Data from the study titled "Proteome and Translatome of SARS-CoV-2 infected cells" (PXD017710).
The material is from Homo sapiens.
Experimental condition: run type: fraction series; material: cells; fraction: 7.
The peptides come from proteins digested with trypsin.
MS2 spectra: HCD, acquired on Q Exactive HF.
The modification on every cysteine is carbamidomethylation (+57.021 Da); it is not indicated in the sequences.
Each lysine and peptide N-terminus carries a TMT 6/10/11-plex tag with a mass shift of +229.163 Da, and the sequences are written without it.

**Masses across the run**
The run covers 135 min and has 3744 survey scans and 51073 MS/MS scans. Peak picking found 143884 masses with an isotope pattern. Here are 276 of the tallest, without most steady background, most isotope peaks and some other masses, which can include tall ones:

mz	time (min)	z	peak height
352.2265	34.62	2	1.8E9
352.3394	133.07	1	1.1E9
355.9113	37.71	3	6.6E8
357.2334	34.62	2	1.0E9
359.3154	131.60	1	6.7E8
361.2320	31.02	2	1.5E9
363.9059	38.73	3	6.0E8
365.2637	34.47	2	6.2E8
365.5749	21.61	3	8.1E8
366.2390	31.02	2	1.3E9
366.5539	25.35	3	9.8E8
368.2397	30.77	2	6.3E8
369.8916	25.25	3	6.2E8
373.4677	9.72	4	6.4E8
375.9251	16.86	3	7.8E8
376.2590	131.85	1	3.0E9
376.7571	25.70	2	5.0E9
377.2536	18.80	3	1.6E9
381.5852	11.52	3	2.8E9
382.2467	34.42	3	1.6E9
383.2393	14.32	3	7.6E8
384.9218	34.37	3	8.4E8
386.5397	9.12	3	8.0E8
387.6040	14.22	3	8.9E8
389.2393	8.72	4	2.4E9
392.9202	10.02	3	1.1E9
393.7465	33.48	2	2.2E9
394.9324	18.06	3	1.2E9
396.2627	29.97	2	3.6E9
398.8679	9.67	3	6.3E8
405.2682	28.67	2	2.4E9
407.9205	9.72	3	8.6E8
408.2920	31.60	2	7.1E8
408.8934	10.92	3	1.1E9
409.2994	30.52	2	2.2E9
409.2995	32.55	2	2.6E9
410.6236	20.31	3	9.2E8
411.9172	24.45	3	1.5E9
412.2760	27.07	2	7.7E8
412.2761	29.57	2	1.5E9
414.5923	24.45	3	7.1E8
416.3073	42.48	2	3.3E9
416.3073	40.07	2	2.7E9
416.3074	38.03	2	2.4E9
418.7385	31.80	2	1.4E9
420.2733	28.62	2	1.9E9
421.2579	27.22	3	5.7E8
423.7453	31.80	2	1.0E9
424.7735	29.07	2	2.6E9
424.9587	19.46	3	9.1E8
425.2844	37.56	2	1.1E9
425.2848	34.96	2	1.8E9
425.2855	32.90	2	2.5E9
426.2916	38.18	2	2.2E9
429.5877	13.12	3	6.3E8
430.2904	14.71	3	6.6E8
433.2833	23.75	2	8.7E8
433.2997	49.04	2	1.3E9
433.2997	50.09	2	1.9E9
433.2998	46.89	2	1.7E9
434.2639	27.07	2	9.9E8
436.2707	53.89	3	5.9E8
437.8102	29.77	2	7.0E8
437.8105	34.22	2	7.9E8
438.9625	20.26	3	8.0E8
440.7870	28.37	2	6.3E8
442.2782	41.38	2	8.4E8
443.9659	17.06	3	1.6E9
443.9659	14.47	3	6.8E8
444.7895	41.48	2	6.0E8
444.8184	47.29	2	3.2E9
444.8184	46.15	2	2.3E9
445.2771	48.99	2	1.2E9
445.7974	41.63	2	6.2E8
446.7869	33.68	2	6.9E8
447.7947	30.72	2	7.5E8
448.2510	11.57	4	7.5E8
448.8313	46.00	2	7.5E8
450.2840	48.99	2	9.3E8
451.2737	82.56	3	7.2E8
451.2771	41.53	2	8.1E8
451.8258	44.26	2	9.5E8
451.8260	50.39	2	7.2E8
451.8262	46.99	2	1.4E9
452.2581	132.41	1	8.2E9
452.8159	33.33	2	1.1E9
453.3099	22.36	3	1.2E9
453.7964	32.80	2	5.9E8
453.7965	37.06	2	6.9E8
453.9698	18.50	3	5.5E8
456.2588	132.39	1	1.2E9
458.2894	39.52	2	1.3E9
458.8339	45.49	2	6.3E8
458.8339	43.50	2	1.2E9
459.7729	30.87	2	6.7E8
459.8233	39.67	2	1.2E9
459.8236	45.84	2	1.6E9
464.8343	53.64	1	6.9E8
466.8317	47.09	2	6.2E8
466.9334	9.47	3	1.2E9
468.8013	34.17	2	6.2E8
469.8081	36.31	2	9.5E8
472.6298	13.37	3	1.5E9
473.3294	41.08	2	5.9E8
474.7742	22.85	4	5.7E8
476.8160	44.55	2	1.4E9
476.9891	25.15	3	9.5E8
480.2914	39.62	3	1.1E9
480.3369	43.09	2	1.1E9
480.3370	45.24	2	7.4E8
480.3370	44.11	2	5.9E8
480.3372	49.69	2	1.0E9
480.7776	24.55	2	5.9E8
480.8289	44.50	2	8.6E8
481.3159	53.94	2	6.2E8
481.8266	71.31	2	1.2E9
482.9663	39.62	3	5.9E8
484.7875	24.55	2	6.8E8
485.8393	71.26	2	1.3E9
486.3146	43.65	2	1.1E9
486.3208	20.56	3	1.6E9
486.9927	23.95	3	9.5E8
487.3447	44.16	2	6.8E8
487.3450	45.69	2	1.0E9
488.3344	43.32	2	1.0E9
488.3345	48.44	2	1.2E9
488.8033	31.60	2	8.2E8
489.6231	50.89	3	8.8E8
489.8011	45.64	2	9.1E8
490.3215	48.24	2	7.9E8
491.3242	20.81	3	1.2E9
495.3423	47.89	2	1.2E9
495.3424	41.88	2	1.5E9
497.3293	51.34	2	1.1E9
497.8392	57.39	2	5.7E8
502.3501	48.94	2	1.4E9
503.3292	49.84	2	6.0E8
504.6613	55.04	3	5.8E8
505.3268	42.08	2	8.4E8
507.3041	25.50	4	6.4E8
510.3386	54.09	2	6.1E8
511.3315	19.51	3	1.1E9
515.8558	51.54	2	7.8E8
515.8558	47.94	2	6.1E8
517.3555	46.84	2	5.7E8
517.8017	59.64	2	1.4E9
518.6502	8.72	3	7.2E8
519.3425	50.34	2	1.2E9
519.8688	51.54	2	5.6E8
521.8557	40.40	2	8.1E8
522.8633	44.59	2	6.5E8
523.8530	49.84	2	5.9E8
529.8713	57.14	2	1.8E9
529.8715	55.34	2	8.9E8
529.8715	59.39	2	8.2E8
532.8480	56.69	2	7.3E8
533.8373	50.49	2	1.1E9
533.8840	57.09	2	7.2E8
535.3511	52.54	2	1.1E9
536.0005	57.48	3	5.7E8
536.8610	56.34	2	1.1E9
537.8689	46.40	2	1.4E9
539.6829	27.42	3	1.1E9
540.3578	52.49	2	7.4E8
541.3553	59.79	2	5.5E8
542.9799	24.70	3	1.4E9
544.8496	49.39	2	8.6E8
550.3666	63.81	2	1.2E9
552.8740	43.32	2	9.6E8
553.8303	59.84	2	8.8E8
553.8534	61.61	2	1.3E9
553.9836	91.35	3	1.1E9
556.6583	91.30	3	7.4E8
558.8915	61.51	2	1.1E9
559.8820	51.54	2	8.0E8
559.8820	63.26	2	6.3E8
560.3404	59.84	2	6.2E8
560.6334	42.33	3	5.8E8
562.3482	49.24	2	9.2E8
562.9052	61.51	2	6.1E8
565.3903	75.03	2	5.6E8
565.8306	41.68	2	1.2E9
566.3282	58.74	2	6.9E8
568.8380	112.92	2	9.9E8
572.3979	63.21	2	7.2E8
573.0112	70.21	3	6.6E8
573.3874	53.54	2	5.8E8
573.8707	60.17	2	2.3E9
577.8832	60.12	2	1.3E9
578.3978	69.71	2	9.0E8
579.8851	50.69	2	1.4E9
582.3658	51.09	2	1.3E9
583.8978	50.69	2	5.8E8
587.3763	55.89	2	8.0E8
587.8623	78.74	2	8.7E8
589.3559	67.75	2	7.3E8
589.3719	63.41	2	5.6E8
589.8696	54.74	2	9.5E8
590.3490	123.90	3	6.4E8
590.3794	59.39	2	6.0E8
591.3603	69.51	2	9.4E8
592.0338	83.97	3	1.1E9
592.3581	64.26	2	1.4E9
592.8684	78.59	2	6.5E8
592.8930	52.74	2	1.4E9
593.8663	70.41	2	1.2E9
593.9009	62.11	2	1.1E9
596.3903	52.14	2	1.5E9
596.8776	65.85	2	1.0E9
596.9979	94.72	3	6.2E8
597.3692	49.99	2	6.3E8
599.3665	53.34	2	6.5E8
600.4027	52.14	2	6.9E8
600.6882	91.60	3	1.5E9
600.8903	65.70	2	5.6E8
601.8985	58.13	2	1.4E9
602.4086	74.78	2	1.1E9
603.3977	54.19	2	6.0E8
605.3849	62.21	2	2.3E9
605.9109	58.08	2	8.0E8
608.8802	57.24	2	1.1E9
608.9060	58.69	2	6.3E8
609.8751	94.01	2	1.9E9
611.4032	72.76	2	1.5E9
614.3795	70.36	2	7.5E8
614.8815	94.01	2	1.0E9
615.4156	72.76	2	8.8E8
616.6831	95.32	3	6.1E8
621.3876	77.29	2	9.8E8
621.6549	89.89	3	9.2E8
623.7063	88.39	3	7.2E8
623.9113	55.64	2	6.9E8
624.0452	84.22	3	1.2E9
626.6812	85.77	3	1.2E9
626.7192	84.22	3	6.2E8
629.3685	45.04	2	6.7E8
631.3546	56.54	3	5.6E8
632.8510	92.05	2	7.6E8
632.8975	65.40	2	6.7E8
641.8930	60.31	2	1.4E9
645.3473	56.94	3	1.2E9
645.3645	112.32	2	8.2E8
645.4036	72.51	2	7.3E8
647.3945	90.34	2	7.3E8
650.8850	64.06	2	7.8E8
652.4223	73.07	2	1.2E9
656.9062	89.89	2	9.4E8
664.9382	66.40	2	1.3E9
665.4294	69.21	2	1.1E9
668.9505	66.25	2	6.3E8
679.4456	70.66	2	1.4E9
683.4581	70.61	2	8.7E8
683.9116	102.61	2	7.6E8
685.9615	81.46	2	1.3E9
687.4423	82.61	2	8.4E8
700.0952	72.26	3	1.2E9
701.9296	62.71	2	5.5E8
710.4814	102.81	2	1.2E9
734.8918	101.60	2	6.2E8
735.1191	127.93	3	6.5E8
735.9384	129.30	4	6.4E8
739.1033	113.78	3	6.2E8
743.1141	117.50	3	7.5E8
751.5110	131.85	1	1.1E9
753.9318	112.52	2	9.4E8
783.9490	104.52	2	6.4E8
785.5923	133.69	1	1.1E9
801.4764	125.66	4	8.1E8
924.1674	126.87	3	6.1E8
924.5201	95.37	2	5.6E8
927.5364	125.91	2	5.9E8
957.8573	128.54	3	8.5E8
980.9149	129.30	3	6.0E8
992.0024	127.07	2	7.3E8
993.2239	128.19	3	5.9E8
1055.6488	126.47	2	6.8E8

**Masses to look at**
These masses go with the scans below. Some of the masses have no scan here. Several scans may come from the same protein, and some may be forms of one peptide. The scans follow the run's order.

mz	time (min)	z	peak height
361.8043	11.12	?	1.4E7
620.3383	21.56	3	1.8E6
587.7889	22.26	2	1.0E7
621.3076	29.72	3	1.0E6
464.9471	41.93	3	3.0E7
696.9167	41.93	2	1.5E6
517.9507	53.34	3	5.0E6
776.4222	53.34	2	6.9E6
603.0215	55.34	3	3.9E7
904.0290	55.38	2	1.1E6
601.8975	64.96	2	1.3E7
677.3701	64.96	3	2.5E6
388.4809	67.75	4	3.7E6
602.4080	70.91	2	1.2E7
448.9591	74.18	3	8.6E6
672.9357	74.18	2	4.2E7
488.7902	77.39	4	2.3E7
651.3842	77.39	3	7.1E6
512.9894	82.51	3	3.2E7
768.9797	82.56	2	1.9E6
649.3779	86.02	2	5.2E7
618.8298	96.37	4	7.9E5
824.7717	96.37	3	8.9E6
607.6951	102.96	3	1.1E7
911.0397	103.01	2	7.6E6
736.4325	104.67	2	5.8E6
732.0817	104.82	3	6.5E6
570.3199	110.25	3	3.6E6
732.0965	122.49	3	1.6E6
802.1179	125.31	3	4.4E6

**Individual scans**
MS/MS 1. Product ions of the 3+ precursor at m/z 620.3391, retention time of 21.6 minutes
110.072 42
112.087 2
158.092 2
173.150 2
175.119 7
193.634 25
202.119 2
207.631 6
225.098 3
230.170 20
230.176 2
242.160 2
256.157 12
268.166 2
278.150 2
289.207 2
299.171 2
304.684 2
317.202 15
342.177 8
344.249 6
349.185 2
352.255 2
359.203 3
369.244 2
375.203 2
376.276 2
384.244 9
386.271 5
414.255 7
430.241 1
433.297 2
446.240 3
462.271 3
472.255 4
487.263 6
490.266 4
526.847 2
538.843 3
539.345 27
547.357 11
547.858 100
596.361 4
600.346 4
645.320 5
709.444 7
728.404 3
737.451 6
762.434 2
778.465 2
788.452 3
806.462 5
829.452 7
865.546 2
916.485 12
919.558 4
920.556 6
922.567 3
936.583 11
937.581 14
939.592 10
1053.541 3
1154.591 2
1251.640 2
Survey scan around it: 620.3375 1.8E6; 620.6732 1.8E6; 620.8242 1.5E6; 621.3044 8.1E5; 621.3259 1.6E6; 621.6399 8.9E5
Fragment annotation:
110.072  immonium H
112.087  immonium R-NH3
158.092  y1-NH3
175.119  y1
230.170  intact tag
289.207  a1
299.171  int QLG
317.202  b1
342.177  y3-NH3
359.203  y3
414.255  b2
430.241  y4
487.263  y5
490.266  int PPPPT
600.346  y6
728.404  y7
778.465  a6
788.452  b6-H2O
806.462  b6
829.452  y8
916.485  y9
1053.541  y10
1154.591  y11
1251.640  y12
Best candidate: SPPPPTHSTQLGAPSR (confident, 99%)

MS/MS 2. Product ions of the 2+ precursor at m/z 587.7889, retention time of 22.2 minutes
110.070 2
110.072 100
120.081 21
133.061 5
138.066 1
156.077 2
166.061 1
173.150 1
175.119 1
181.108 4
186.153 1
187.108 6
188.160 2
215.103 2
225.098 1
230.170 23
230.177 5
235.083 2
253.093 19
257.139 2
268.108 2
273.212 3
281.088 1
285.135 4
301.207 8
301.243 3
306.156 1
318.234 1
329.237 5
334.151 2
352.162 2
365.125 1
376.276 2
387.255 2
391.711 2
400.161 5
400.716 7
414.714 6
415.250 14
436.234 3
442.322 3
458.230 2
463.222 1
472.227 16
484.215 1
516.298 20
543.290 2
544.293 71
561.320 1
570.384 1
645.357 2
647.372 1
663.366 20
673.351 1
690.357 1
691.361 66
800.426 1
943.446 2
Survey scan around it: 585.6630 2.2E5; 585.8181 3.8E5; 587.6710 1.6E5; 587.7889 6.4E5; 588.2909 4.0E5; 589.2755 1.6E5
Fragment annotation:
110.072  immonium H
120.081  immonium F
133.061  y1
215.103  y2-NH3
225.098  int HD-CO
230.170  intact tag
253.093  int HD
257.139  int FH-CO
273.212  a1
285.135  int FH
301.207  b1
352.162  int HDV
387.255  a2
400.161  int FHD
414.714  b5++
415.250  b2
463.222  b6-H2O++
472.227  b6++
484.215  y4
516.298  a3
544.293  b3
663.366  a4
673.351  b4-H2O
691.361  b4
943.446  b6
Best candidate: ANEFHDVN (confident, 98%)

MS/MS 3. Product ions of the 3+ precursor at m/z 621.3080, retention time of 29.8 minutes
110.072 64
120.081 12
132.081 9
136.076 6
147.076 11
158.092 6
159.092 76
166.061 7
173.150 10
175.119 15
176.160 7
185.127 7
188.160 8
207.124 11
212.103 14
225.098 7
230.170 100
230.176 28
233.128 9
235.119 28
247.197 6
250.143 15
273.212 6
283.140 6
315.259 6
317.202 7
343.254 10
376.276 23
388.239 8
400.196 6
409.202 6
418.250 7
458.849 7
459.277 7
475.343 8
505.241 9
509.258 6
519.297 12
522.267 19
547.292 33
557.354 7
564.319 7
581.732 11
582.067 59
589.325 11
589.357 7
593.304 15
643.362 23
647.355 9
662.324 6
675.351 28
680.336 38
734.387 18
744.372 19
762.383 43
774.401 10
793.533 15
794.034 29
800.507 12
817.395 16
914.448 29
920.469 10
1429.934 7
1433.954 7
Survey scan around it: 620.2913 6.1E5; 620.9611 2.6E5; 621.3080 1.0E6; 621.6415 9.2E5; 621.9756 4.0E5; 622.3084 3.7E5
Fragment annotation:
110.072  immonium H
136.076  immonium Y
158.092  y1-NH3
159.092  immonium W
175.119  y1
207.124  int PH-CO
225.098  int HS
230.170  intact tag
235.119  int PH
317.202  b1
400.196  y7-H2O++
409.202  y7++
418.250  b2
505.241  y4-NH3
519.297  a3
522.267  y4
547.292  b3
593.304  y5
647.355  a4
662.324  y6-H2O
675.351  b4
680.336  y6
734.387  a5
744.372  b5-H2O
762.383  b5
817.395  y7
914.448  y8
Best candidate: STEQSWPHSAPYSR (confident, 99%)

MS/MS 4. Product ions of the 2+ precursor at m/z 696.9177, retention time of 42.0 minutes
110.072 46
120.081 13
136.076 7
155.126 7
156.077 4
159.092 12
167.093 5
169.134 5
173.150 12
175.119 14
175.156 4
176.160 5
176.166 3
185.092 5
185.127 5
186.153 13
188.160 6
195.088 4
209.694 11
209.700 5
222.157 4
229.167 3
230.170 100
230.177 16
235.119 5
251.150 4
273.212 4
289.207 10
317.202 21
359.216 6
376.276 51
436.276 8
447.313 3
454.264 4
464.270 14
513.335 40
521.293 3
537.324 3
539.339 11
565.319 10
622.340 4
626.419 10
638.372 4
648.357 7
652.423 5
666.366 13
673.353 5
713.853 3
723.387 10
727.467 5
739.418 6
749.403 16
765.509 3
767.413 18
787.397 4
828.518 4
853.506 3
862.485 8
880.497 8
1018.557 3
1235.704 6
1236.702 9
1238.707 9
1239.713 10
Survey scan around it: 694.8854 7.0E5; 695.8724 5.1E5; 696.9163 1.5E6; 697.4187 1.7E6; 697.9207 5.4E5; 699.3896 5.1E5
Fragment annotation:
110.072  immonium H
120.081  immonium F
230.170  intact tag
251.150  int IH
289.207  a1
317.202  b1
376.276  y1
436.276  a2
464.270  b2
513.335  y2
537.324  a3
565.319  b3
626.419  y3
638.372  a4
648.357  b4-H2O
666.366  b4
727.467  y4
739.418  a5
749.403  b5-H2O
767.413  b5
828.518  y5
862.485  b6-H2O
880.497  b6
Best candidate: SFTTTIHK (confident, 99%)

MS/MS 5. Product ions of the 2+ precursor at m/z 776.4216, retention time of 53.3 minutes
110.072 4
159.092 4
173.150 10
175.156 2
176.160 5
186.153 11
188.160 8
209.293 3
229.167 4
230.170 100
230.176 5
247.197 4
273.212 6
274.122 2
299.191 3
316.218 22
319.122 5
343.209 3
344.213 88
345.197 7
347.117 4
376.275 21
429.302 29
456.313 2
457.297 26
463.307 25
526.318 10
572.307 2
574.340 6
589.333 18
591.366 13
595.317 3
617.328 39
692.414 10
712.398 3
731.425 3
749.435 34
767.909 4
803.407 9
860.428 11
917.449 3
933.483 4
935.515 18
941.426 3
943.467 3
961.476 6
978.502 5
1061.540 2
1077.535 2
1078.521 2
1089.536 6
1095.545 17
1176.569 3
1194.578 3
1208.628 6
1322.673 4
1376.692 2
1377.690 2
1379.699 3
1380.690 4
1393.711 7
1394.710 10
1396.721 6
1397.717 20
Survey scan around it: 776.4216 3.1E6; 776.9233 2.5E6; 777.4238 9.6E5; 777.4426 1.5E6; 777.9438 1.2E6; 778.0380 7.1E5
Fragment annotation:
159.092  immonium W
230.170  intact tag
274.122  int IC
316.218  a1
319.122  int CW-CO
344.213  b1
347.117  int CW
376.275  y1
429.302  a2
457.297  b2
463.307  y2
574.340  y3-NH3
589.333  a3
591.366  y3
617.328  b3
692.414  y4
731.425  y5-H2O
749.435  y5
767.909  prec-NH3++
803.407  b4
860.428  b5
933.483  a6
935.515  y6
943.467  b6-H2O
961.476  b6
1061.540  a7
1077.535  y7-H2O
1078.521  y7-NH3
1089.536  b7
1095.545  y7
1176.569  b8
1208.628  y8
Best candidate: NICWGTQSK (confident, 99%)

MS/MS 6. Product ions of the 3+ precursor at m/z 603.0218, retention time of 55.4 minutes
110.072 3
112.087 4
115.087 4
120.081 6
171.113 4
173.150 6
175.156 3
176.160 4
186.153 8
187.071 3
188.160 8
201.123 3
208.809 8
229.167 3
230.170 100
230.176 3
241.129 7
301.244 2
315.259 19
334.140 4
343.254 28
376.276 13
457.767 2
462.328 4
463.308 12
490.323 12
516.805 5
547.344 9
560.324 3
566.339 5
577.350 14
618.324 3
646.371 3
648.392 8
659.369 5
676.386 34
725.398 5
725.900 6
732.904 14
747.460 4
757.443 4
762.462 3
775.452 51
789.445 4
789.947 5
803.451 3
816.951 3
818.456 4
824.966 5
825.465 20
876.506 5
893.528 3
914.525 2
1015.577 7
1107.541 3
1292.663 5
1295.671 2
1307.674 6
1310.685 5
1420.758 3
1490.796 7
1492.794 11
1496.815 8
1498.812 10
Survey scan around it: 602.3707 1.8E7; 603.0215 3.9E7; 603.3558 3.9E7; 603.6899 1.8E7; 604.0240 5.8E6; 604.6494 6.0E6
Fragment annotation:
112.087  immonium R-NH3
120.081  immonium F
187.071  int GE
201.123  int VT
230.170  intact tag
315.259  a1
334.140  int FGE
343.254  b1
376.276  y1
457.767  y6-NH3++
462.328  a2
463.308  y2
490.323  b2
516.805  b7++
547.344  b3
560.324  y3-NH3
566.339  y8++
577.350  y3
648.392  a4
659.369  y10++
676.386  b4
732.904  y11++
747.460  a5
757.443  b5-H2O
775.452  b5
876.506  b6
914.525  y6-NH3
1015.577  b7-NH3
Best candidate: LFGEVTRPTNSK (confident, 99%)

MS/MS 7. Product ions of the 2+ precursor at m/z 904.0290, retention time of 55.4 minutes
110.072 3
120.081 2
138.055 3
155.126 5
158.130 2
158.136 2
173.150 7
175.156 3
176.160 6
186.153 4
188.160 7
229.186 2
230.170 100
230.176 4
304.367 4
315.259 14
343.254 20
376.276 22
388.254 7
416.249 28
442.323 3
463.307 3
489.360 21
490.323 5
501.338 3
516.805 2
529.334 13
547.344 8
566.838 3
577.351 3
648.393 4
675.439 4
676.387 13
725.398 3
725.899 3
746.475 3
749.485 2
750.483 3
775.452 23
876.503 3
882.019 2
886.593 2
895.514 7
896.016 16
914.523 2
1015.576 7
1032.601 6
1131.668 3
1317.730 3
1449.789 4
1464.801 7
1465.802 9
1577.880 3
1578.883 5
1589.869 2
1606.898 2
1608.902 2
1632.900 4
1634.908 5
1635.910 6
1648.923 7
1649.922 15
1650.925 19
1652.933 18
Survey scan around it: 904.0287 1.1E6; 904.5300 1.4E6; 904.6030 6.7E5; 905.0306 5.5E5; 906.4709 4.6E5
The same neutral mass as scan 6, in a different charge state and at about the same time. The peaks in common include scan 6's b3, b4, b5, b6, b7++, y1, y2 and y3.
Fragment annotation:
120.081  immonium F
230.170  intact tag
315.259  a1
343.254  b1
376.276  y1
463.307  y2
490.323  b2
516.805  b7++
529.334  b3-H2O
547.344  b3
577.351  y3
648.393  a4
676.387  b4
775.452  b5
876.503  b6
895.514  prec-NH3++
914.523  y6-NH3
1015.576  b7-NH3
1032.601  b7
1131.668  y8
1317.730  y10
1464.801  y11
1465.802  y11 13C
Best candidate: LFGEVTRPTNSK (confident, 99%)

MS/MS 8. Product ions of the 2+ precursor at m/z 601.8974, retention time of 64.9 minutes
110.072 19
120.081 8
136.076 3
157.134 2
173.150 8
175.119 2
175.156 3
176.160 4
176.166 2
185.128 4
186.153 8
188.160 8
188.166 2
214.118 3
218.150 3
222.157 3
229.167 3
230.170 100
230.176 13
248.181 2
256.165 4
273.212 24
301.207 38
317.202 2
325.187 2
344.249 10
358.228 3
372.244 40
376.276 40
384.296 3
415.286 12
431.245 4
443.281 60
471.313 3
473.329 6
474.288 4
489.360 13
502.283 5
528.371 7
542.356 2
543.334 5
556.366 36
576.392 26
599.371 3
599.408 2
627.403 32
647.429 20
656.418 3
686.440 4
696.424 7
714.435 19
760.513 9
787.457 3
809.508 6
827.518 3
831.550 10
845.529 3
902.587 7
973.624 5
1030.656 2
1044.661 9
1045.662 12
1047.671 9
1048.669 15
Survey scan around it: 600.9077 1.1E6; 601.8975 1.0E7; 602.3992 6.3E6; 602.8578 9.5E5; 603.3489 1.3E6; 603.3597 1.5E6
Fragment annotation:
157.134  int AL-CO
185.128  int AL
230.170  intact tag
256.165  int AAL
273.212  a1
301.207  b1
344.249  a2
372.244  b2
376.276  y1
415.286  a3
443.281  b3
489.360  y2
528.371  a4
556.366  b4
576.392  y3
599.408  a5
627.403  b5
647.429  y4
686.440  a6
696.424  b6-H2O
714.435  b6
760.513  y5
809.508  b7-H2O
827.518  b7
831.550  y6
902.587  y7
Best candidate: AAALASLK (confident, 99%)

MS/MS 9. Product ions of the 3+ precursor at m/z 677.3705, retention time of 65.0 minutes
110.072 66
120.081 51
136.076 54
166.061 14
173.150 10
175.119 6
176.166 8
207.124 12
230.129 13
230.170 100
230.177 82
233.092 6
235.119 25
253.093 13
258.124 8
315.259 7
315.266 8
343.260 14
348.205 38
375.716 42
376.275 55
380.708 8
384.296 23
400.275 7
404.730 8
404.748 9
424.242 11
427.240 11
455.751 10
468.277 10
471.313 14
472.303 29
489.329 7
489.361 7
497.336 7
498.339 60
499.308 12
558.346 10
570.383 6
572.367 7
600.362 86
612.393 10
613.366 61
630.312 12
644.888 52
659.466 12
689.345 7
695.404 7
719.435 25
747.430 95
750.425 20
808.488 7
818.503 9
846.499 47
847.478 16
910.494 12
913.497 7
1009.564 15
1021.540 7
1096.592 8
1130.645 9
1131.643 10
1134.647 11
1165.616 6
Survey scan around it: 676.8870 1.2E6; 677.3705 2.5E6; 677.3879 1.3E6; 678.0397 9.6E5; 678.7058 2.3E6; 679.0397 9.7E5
Fragment annotation: no ion series assigned
Best candidate: unidentified

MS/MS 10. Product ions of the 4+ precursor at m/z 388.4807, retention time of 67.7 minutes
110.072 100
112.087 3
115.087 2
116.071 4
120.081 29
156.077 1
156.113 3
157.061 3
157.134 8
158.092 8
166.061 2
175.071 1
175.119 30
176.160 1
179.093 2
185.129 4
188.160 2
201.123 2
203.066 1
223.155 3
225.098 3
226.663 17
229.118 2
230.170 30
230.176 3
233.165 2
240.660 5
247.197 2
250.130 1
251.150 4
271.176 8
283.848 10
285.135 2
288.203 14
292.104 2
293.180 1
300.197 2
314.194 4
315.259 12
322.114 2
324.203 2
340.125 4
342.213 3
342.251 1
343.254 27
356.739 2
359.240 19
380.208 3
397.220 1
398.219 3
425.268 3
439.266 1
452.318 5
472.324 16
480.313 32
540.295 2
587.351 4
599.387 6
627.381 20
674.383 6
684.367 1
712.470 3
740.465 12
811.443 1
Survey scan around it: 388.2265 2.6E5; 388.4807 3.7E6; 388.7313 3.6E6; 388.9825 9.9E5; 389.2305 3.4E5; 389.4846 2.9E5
Fragment annotation:
110.072  immonium H
112.087  immonium R-NH3
120.081  immonium F
157.134  int LA-CO
158.092  y1-NH3
175.071  int SD-CO
175.119  y1
185.129  int LA
201.123  int DL-CO
203.066  int SD
223.155  int LH-CO
225.098  int HS
229.118  int DL
230.170  intact tag
240.660  b2++
251.150  int LH
271.176  y2-NH3
285.135  int HF
288.203  y2
293.180  b5+++
314.194  b3++
315.259  a1
322.114  int HSD-H2O
340.125  int HSD
342.213  y3-NH3
343.254  b1
359.240  y3
397.220  y7-H2O++
398.219  int HFL
439.266  b5++
452.318  a2
472.324  y4
480.313  b2
540.295  b7++
587.351  y5
599.387  a3
627.381  b3
674.383  y6
712.470  a4
740.465  b4
811.443  y7
Best candidate: LHFLHSDLALR (confident, 99%)

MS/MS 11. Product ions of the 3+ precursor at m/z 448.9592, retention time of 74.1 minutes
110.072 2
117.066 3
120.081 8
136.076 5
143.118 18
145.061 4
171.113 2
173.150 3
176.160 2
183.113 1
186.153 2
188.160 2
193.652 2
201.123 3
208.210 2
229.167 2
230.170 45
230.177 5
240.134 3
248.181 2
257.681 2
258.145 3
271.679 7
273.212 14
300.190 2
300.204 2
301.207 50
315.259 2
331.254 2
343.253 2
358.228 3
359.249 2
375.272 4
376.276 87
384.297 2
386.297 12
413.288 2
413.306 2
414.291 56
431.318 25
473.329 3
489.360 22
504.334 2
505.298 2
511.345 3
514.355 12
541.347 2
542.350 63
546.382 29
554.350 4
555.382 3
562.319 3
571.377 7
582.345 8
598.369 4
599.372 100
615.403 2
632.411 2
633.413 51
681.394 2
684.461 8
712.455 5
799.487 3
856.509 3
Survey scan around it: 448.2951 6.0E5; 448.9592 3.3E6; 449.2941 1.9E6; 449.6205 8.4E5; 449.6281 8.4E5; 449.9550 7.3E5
Fragment annotation:
117.066  int SG-CO
143.118  int GI-CO
145.061  int SG
171.113  int GI
183.113  int IS-H2O
201.123  int IS
230.170  intact tag
240.134  int GIS-H2O
258.145  int GIS
273.212  a1
301.207  b1
359.249  y1-NH3
376.276  y1
386.297  a2
414.291  b2
489.360  y2
514.355  a3
542.350  b3
546.382  y3
571.377  a4
582.345  b4-NH3
599.372  b4
615.403  y4-H2O
633.413  y4
684.461  a5
712.455  b5
799.487  b6
856.509  b7
Best candidate: ALQGISGLK (confident, 99%)

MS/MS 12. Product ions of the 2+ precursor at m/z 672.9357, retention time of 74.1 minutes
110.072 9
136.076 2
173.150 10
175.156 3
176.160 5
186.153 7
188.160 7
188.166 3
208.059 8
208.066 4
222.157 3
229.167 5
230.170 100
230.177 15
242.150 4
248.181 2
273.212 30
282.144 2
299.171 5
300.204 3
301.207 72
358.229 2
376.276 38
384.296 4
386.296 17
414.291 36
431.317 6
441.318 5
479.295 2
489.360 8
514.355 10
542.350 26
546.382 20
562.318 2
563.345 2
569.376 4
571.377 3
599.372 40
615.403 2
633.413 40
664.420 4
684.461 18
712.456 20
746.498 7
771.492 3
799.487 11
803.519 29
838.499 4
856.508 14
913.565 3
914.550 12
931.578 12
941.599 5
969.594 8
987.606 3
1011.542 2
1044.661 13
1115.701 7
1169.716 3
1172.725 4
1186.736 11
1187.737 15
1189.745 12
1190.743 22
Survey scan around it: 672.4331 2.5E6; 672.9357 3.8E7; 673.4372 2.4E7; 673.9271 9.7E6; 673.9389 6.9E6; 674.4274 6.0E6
Same neutral mass as scan 11, in a different charge state and at about the same time. Shared peaks include scan 11's b4, b5, b6, b7, y1, y2, y3 and y4.
Fragment annotation:
230.170  intact tag
242.150  int LQ
273.212  a1
299.171  int LQG
301.207  b1
376.276  y1
386.296  a2
414.291  b2
489.360  y2
514.355  a3
542.350  b3
546.382  y3
571.377  a4
599.372  b4
615.403  y4-H2O
633.413  y4
664.420  prec-NH3++
684.461  a5
712.456  b5
746.498  y5
771.492  a6
799.487  b6
803.519  y6
838.499  b7-H2O
856.508  b7
913.565  y7-H2O
914.550  y7-NH3
931.578  y7
941.599  a8
969.594  b8
1044.661  y8
Best candidate: ALQGISGLK (confident, 99%)

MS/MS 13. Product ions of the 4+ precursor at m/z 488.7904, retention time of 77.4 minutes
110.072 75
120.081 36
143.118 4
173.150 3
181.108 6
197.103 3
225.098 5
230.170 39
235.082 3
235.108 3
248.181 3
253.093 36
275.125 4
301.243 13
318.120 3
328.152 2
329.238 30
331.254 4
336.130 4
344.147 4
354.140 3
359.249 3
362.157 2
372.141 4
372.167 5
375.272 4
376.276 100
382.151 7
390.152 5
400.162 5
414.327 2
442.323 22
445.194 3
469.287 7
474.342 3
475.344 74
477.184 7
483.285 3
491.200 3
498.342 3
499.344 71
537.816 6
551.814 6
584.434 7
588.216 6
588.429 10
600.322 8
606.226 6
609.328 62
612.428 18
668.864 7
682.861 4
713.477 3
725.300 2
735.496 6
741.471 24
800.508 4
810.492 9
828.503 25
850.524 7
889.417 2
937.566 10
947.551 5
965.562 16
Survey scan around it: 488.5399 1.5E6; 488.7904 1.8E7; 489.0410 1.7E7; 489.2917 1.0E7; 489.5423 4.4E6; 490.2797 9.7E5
Fragment annotation:
110.072  immonium H
120.081  immonium F
197.103  int SH-CO
225.098  int SH
230.170  intact tag
253.093  int HD
275.125  int HH
301.243  a1
329.238  b1
336.130  int ESH-H2O
344.147  int SHH-H2O
354.140  int ESH
359.249  y1-NH3
362.157  int SHH
376.276  y1
390.152  int HHD
400.162  int HDF
414.327  a2
442.323  b2
475.344  y2
477.184  int SHHD
483.285  b7++
491.200  int ESHH
499.344  b3
551.814  b8++
584.434  a4
588.429  y3
600.322  b9-H2O++
609.328  b9++
612.428  b4
682.861  b10++
713.477  a5
735.496  y4
741.471  b5
800.508  a6
810.492  b6-H2O
828.503  b6
850.524  y5
937.566  a7
947.551  b7-H2O
965.562  b7
Best candidate: VLGIESHHDFLVK (confident, 99%)

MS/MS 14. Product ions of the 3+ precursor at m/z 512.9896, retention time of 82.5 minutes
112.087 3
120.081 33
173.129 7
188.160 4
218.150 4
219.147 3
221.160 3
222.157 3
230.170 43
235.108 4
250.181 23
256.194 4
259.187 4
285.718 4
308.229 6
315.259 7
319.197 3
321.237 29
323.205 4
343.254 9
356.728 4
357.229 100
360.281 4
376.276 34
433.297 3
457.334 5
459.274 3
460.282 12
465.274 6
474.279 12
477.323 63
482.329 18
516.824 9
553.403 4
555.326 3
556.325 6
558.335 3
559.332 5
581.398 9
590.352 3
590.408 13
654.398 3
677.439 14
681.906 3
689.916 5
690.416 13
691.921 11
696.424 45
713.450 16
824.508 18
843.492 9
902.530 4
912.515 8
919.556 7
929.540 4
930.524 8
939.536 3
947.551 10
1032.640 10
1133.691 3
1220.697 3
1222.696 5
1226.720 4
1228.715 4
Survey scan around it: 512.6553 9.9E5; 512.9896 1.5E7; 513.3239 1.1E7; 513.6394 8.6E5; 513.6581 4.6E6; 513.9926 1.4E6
Fragment annotation:
112.087  immonium R-NH3
120.081  immonium F
230.170  intact tag
235.108  int FS
250.181  b2++
315.259  a1
343.254  b1
357.229  b4++
376.276  y1
465.274  b6-H2O++
474.279  b6++
477.323  y2
482.329  b2-NH3
581.398  b3-NH3
590.408  y3
677.439  y4
696.424  b4-NH3
713.450  b4
824.508  y5
843.492  b5-NH3
919.556  a6
929.540  b6-H2O
930.524  b6-NH3
939.536  y6
947.551  b6
Best candidate: IRVDFSITK (confident, 99%)

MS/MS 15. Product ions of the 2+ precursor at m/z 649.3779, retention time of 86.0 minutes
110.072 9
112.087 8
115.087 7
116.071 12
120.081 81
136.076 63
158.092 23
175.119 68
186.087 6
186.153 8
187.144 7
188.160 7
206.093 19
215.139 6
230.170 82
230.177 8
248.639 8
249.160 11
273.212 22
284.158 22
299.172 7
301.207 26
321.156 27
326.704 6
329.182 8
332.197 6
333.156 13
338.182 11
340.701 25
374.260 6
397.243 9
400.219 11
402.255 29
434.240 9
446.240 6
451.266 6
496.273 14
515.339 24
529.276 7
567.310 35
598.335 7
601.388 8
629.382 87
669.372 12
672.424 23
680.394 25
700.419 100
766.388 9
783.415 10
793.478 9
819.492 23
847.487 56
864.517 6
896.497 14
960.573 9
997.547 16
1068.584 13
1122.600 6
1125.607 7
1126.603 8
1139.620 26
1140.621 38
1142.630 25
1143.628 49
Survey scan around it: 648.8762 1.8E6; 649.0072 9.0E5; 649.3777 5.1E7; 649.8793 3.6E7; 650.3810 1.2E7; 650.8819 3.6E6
Fragment annotation:
112.087  immonium R-NH3
120.081  immonium F
136.076  immonium Y
158.092  y1-NH3
175.119  y1
186.087  int NA
187.144  int TL-CO
215.139  int TL
230.170  intact tag
273.212  a1
299.172  int LNA
301.207  b1
321.156  y2-NH3
329.182  int TLN
332.197  int AFL
333.156  int NAF
338.182  y2
374.260  a2
400.219  int TLNA
402.255  b2
434.240  y3-NH3
446.240  int LNAF
451.266  y3
515.339  b3
598.335  y4
601.388  a4
629.382  b4
669.372  y5
672.424  a5
700.419  b5
766.388  y6-NH3
783.415  y6
819.492  a6
847.487  b6
896.497  y7
960.573  b7
997.547  y8
Best candidate: ATLNAFLYR (confident, 99%)

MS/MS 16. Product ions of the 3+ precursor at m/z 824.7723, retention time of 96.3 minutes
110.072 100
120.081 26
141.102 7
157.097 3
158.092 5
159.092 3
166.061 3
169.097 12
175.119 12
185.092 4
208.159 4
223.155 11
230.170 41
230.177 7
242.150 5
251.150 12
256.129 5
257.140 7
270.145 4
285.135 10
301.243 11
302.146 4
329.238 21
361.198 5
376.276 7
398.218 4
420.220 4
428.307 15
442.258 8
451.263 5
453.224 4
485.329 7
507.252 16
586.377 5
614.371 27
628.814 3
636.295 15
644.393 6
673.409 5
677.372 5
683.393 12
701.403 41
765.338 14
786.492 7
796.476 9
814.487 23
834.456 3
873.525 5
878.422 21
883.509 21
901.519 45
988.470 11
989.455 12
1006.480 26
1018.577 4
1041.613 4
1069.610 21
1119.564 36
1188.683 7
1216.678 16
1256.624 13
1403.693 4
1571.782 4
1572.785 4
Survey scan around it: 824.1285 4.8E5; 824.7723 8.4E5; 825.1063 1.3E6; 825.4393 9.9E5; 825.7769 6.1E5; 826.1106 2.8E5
Fragment annotation:
110.072  immonium H
120.081  immonium F
141.102  int PA-CO
157.097  int VG
158.092  y1-NH3
169.097  int PA
175.119  y1
185.092  int SP
223.155  int HL-CO
230.170  intact tag
242.150  int LQ
251.150  int HL
256.129  int SPA
257.140  int FH-CO
285.135  int FH
301.243  a1
302.146  y3-NH3
329.238  b1
398.218  int FHL
420.220  y4
428.307  b2
453.224  int PAFH
485.329  b3
507.252  y5
586.377  a4
614.371  b4
628.814  y11++
636.295  y6
673.409  a5
677.372  b11++
683.393  b5-H2O
701.403  b5
765.338  y7
786.492  a6
796.476  b6-H2O
814.487  b6
873.525  a7
878.422  y8
883.509  b7-H2O
901.519  b7
988.470  y9-H2O
989.455  y9-NH3
1006.480  y9
1041.613  a9
1069.610  b9
1119.564  y10
1188.683  a10
1216.678  b10
1256.624  y11
1403.693  y12
1571.782  y14
1572.785  y14 13C
Best candidate: VVGESLSPAFHLQLEESTGSR (confident, 99%)

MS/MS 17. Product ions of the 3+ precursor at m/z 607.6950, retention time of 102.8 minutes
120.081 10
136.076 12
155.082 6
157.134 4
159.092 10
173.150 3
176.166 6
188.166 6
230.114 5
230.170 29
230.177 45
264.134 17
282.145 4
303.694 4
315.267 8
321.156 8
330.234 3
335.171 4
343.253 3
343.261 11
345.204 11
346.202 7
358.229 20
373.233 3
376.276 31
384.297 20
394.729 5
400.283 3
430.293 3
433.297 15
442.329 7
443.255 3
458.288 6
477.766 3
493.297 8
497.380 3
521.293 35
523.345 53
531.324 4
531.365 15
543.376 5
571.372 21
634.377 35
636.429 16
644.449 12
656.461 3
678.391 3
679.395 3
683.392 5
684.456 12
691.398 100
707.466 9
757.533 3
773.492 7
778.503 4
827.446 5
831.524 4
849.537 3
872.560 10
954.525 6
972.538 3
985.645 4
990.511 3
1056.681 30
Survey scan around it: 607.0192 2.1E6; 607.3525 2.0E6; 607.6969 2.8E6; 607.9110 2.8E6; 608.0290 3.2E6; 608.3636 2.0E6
Fragment annotation:
120.081  immonium F
136.076  immonium Y
155.082  int GP
230.114  int SAA
230.170  intact tag
264.134  int PPS-H2O
282.145  int PPS
330.234  a1
358.229  b1
376.276  y1
493.297  a2
521.293  b2
523.345  y2
634.377  b3
636.429  y3
691.398  b4
707.466  y4
778.503  y5
849.537  y6
954.525  b7-H2O
972.538  b7
Best candidate: QYIGPPSAAAIFK (confident, 99%)

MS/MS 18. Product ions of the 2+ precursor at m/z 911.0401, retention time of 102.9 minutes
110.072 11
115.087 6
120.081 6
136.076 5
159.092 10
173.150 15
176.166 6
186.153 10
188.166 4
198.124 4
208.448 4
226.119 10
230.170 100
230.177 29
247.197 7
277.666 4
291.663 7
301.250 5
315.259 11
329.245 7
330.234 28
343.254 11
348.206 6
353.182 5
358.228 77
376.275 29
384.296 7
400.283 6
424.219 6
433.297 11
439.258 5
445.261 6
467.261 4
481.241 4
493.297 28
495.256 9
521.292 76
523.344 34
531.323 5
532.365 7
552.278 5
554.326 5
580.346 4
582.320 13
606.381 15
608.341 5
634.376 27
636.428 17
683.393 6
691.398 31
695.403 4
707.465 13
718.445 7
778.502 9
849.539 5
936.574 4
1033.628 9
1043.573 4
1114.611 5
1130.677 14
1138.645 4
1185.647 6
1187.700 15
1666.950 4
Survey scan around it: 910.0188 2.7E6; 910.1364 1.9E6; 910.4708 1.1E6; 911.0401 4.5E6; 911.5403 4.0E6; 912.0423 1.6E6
Same neutral mass as scan 17, at another charge and at about the same time. The peaks in common include that scan's b3, b4, y1, y2, y3, y4, y5 and y6.
Fragment annotation:
120.081  immonium F
136.076  immonium Y
230.170  intact tag
330.234  a1
353.182  int PPSA
358.228  b1
376.275  y1
424.219  int PPSAA
493.297  a2
495.256  int PPSAAA
521.292  b2
523.344  y2
606.381  a3
634.376  b3
636.428  y3
691.398  b4
707.465  y4
778.502  y5
849.539  y6
936.574  y7
1033.628  y8
1043.573  b8
1114.611  b9
1130.677  y9
1185.647  b10
1187.700  y10
Best candidate: QYIGPPSAAAIFK (confident, 99%)

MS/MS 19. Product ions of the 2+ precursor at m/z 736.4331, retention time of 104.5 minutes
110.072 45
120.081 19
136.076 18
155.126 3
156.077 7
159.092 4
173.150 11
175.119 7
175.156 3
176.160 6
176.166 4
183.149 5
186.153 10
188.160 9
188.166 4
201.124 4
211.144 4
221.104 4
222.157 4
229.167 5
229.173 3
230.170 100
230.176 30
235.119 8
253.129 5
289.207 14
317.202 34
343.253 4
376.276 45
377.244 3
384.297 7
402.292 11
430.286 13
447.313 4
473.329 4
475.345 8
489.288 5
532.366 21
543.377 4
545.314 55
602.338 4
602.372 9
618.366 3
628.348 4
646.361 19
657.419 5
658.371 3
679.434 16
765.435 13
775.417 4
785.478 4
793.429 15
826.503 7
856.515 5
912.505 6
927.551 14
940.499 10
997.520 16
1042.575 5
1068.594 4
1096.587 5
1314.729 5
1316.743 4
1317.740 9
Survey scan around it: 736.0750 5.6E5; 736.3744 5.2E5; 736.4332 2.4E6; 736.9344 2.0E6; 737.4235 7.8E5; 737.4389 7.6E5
Fragment annotation:
120.081  immonium F
230.170  intact tag
289.207  a1
317.202  b1
376.276  y1
402.292  a2
430.286  b2
475.345  y2
532.366  y3
545.314  b3
618.366  a4
628.348  b4-H2O
646.361  b4
679.434  y4
765.435  a5
775.417  b5-H2O
793.429  b5
826.503  y5
912.505  a6
927.551  y6
940.499  b6
997.520  b7
1042.575  y7
1068.594  a8
1096.587  b8
Best candidate: SIDTFFGVK (confident, 99%)

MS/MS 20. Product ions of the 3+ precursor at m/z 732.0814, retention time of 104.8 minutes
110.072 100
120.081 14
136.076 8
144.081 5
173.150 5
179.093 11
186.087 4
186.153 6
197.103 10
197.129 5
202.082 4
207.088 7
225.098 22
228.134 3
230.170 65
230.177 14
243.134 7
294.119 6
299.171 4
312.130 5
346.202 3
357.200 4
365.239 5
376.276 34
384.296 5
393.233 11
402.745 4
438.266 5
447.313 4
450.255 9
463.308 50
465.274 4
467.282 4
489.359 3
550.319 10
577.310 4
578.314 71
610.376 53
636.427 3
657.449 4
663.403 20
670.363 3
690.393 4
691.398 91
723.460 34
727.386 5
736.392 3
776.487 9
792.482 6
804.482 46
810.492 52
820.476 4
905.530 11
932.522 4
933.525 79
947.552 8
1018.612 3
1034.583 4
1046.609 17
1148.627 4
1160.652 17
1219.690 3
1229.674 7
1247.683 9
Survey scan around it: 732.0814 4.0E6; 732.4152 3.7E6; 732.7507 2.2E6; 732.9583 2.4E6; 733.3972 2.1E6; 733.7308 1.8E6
Fragment annotation:
110.072  immonium H
120.081  immonium F
136.076  immonium Y
186.087  int GQ
197.103  int SH-CO
202.082  int NS
207.088  int SH-H2O
225.098  int SH
228.134  int IN
230.170  intact tag
243.134  int IE
294.119  int SHS-H2O
299.171  int GQL
312.130  int SHS
365.239  a1
376.276  y1
393.233  b1
450.255  b2
463.308  y2
465.274  y6-H2O++
550.319  a3
578.314  b3
610.376  y3
663.403  a4
691.398  b4
723.460  y4
727.386  b11-H2O++
736.392  b11++
776.487  a5
792.482  y5-H2O
804.482  b5
810.492  y5
905.530  a6
933.525  b6
947.552  y6
1018.612  a7
1034.583  y7
1046.609  b7
1148.627  y8
1160.652  b8
1219.690  a9
1229.674  b9-H2O
1247.683  b9
Best candidate: YGQLIEINSHSLFSK (confident, 99%)

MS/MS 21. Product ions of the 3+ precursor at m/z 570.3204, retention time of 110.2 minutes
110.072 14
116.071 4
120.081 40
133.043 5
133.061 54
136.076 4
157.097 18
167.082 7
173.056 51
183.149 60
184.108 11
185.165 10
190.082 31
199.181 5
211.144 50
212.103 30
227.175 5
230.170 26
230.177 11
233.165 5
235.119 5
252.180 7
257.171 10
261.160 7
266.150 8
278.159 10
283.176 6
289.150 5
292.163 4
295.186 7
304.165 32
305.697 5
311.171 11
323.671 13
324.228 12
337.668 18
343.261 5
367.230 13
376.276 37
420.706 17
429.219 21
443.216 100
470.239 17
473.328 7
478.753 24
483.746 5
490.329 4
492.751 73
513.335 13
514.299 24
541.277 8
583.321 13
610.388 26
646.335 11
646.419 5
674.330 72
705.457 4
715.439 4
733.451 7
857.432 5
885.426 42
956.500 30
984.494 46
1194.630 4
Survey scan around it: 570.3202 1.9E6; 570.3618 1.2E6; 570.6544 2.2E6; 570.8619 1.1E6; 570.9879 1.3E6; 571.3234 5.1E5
Fragment annotation: no ion series assigned
Best candidate: none found

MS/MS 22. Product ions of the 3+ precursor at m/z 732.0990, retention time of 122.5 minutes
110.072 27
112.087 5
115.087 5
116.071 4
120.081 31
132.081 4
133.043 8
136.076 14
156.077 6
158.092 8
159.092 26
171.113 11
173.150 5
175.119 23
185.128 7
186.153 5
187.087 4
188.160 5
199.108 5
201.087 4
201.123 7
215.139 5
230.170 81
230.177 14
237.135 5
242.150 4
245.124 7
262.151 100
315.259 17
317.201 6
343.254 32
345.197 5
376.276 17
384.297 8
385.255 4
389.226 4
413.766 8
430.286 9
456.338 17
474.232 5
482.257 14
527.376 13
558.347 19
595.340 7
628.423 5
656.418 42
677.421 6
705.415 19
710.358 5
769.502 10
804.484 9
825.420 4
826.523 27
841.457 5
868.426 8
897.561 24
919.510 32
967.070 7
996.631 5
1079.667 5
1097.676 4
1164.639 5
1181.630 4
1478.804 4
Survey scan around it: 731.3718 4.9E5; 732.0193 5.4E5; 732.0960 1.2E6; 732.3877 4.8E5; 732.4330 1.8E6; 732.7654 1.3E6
Fragment annotation:
112.087  immonium R-NH3
158.092  y1-NH3
171.113  int IG
175.119  y1
185.128  int LA
201.087  int AE
201.123  int VT
215.139  int TL
230.170  intact tag
242.150  int IGA
245.124  y2-NH3
262.151  y2
315.259  a1
343.254  b1
456.338  b2
474.232  y4
527.376  b3
628.423  a4
656.418  b4
710.358  y6-NH3
769.502  b5
826.523  b6
868.426  y8-NH3
897.561  b7
967.070  b17++
996.631  b8
1079.667  b9-H2O
1097.676  b9
1181.630  y11-NH3
Best candidate: LLAEIGAVTLVSAPRPDSR (confident, 99%)

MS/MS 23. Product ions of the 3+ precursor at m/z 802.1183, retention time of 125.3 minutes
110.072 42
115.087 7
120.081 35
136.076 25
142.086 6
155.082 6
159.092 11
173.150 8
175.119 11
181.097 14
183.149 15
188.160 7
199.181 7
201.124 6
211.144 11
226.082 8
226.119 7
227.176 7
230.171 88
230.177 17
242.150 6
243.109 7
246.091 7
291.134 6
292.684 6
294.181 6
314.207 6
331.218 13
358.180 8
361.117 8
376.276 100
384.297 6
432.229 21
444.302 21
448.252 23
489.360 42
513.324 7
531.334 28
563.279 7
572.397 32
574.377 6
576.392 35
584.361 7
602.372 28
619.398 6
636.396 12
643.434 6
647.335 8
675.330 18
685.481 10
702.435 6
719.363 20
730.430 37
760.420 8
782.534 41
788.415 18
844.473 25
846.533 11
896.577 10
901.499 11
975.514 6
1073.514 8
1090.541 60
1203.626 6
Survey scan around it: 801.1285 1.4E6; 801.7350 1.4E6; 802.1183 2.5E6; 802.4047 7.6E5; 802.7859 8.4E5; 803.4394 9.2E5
Fragment annotation:
230.171  intact tag
331.218  b1
358.180  int PLM[Oxidation]
361.117  int NMD
376.276  y1
444.302  b2
489.360  y2
513.324  b3-H2O
531.334  b3
572.397  y3-CH4SO
574.377  a4
584.361  b4-H2O
602.372  b4
636.396  y3
685.481  y4-CH4SO
702.435  a5
730.430  b5
782.534  y5-CH4SO
844.473  b6
846.533  y5
896.577  y6-CH4SO
975.514  b7
1073.514  b8-NH3
1090.541  b8
1203.626  b9
Best candidate: TISAQNMDILQNPLM[Oxidation]IK (confident, 99%)

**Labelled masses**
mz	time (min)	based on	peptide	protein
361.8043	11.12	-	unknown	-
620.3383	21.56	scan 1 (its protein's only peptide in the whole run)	SPPPPTHSTQLGAPSR	MEF2D (rests on one peptide)
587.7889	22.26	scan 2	ANEFHDVN	PRDX3
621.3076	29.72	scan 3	STEQSWPHSAPYSR	LMTK2
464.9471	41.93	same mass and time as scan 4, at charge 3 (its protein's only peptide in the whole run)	SFTTTIHK	MAD2L1 (rests on one peptide)
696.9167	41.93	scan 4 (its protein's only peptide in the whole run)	SFTTTIHK	MAD2L1 (rests on one peptide)
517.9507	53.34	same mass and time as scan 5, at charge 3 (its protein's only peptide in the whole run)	NICWGTQSK	MRPS30 (rests on one peptide)
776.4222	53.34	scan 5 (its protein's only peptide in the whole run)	NICWGTQSK	MRPS30 (rests on one peptide)
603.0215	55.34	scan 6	LFGEVTRPTNSK	MRPS33
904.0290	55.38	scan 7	LFGEVTRPTNSK	MRPS33
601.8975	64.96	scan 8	AAALASLK	SPTLC1
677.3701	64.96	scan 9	unknown	-
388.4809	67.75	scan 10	LHFLHSDLALR	LMTK2
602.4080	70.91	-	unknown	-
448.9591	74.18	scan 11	ALQGISGLK	SPTLC1
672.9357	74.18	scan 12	ALQGISGLK	SPTLC1
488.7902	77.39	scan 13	VLGIESHHDFLVK	ARMCX3
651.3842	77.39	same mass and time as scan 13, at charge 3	VLGIESHHDFLVK	ARMCX3
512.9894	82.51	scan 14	IRVDFSITK	TRA2B
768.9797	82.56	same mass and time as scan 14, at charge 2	IRVDFSITK	TRA2B
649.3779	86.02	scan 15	ATLNAFLYR	ATAD3A (or a close relative)
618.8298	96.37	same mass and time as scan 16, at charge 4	VVGESLSPAFHLQLEESTGSR	SPTLC1
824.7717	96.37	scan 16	VVGESLSPAFHLQLEESTGSR	SPTLC1
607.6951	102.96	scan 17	QYIGPPSAAAIFK	TRIP13
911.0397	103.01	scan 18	QYIGPPSAAAIFK	TRIP13
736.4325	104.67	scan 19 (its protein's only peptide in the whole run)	SIDTFFGVK	RNASEH2B (rests on one peptide)
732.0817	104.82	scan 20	YGQLIEINSHSLFSK	TRIP13
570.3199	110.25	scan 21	unknown	-
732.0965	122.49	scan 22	LLAEIGAVTLVSAPRPDSR	TSEN34
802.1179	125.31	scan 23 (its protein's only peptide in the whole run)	TISAQNMDILQNPLM[Oxidation]IK	NAGA (rests on one peptide)

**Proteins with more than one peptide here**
- Scans 3 and 10: 2 peptides of Serine/threonine-protein kinase LMTK2 (LMTK2, Q8IWU2). These scans cover residues 259-269 and 1457-1470 of its 1503 residues.
- Scans 8, 11, 12 and 16: 3 peptides of Serine palmitoyltransferase 1 (SPTLC1, O15269). These scans cover residues 119-126 and 376-405 of its 473 residues.
- Scans 17, 18 and 20: 2 peptides of Pachytene checkpoint protein 2 homolog (TRIP13, Q15645). These scans cover residues 206-220 and 317-329 of its 432 residues.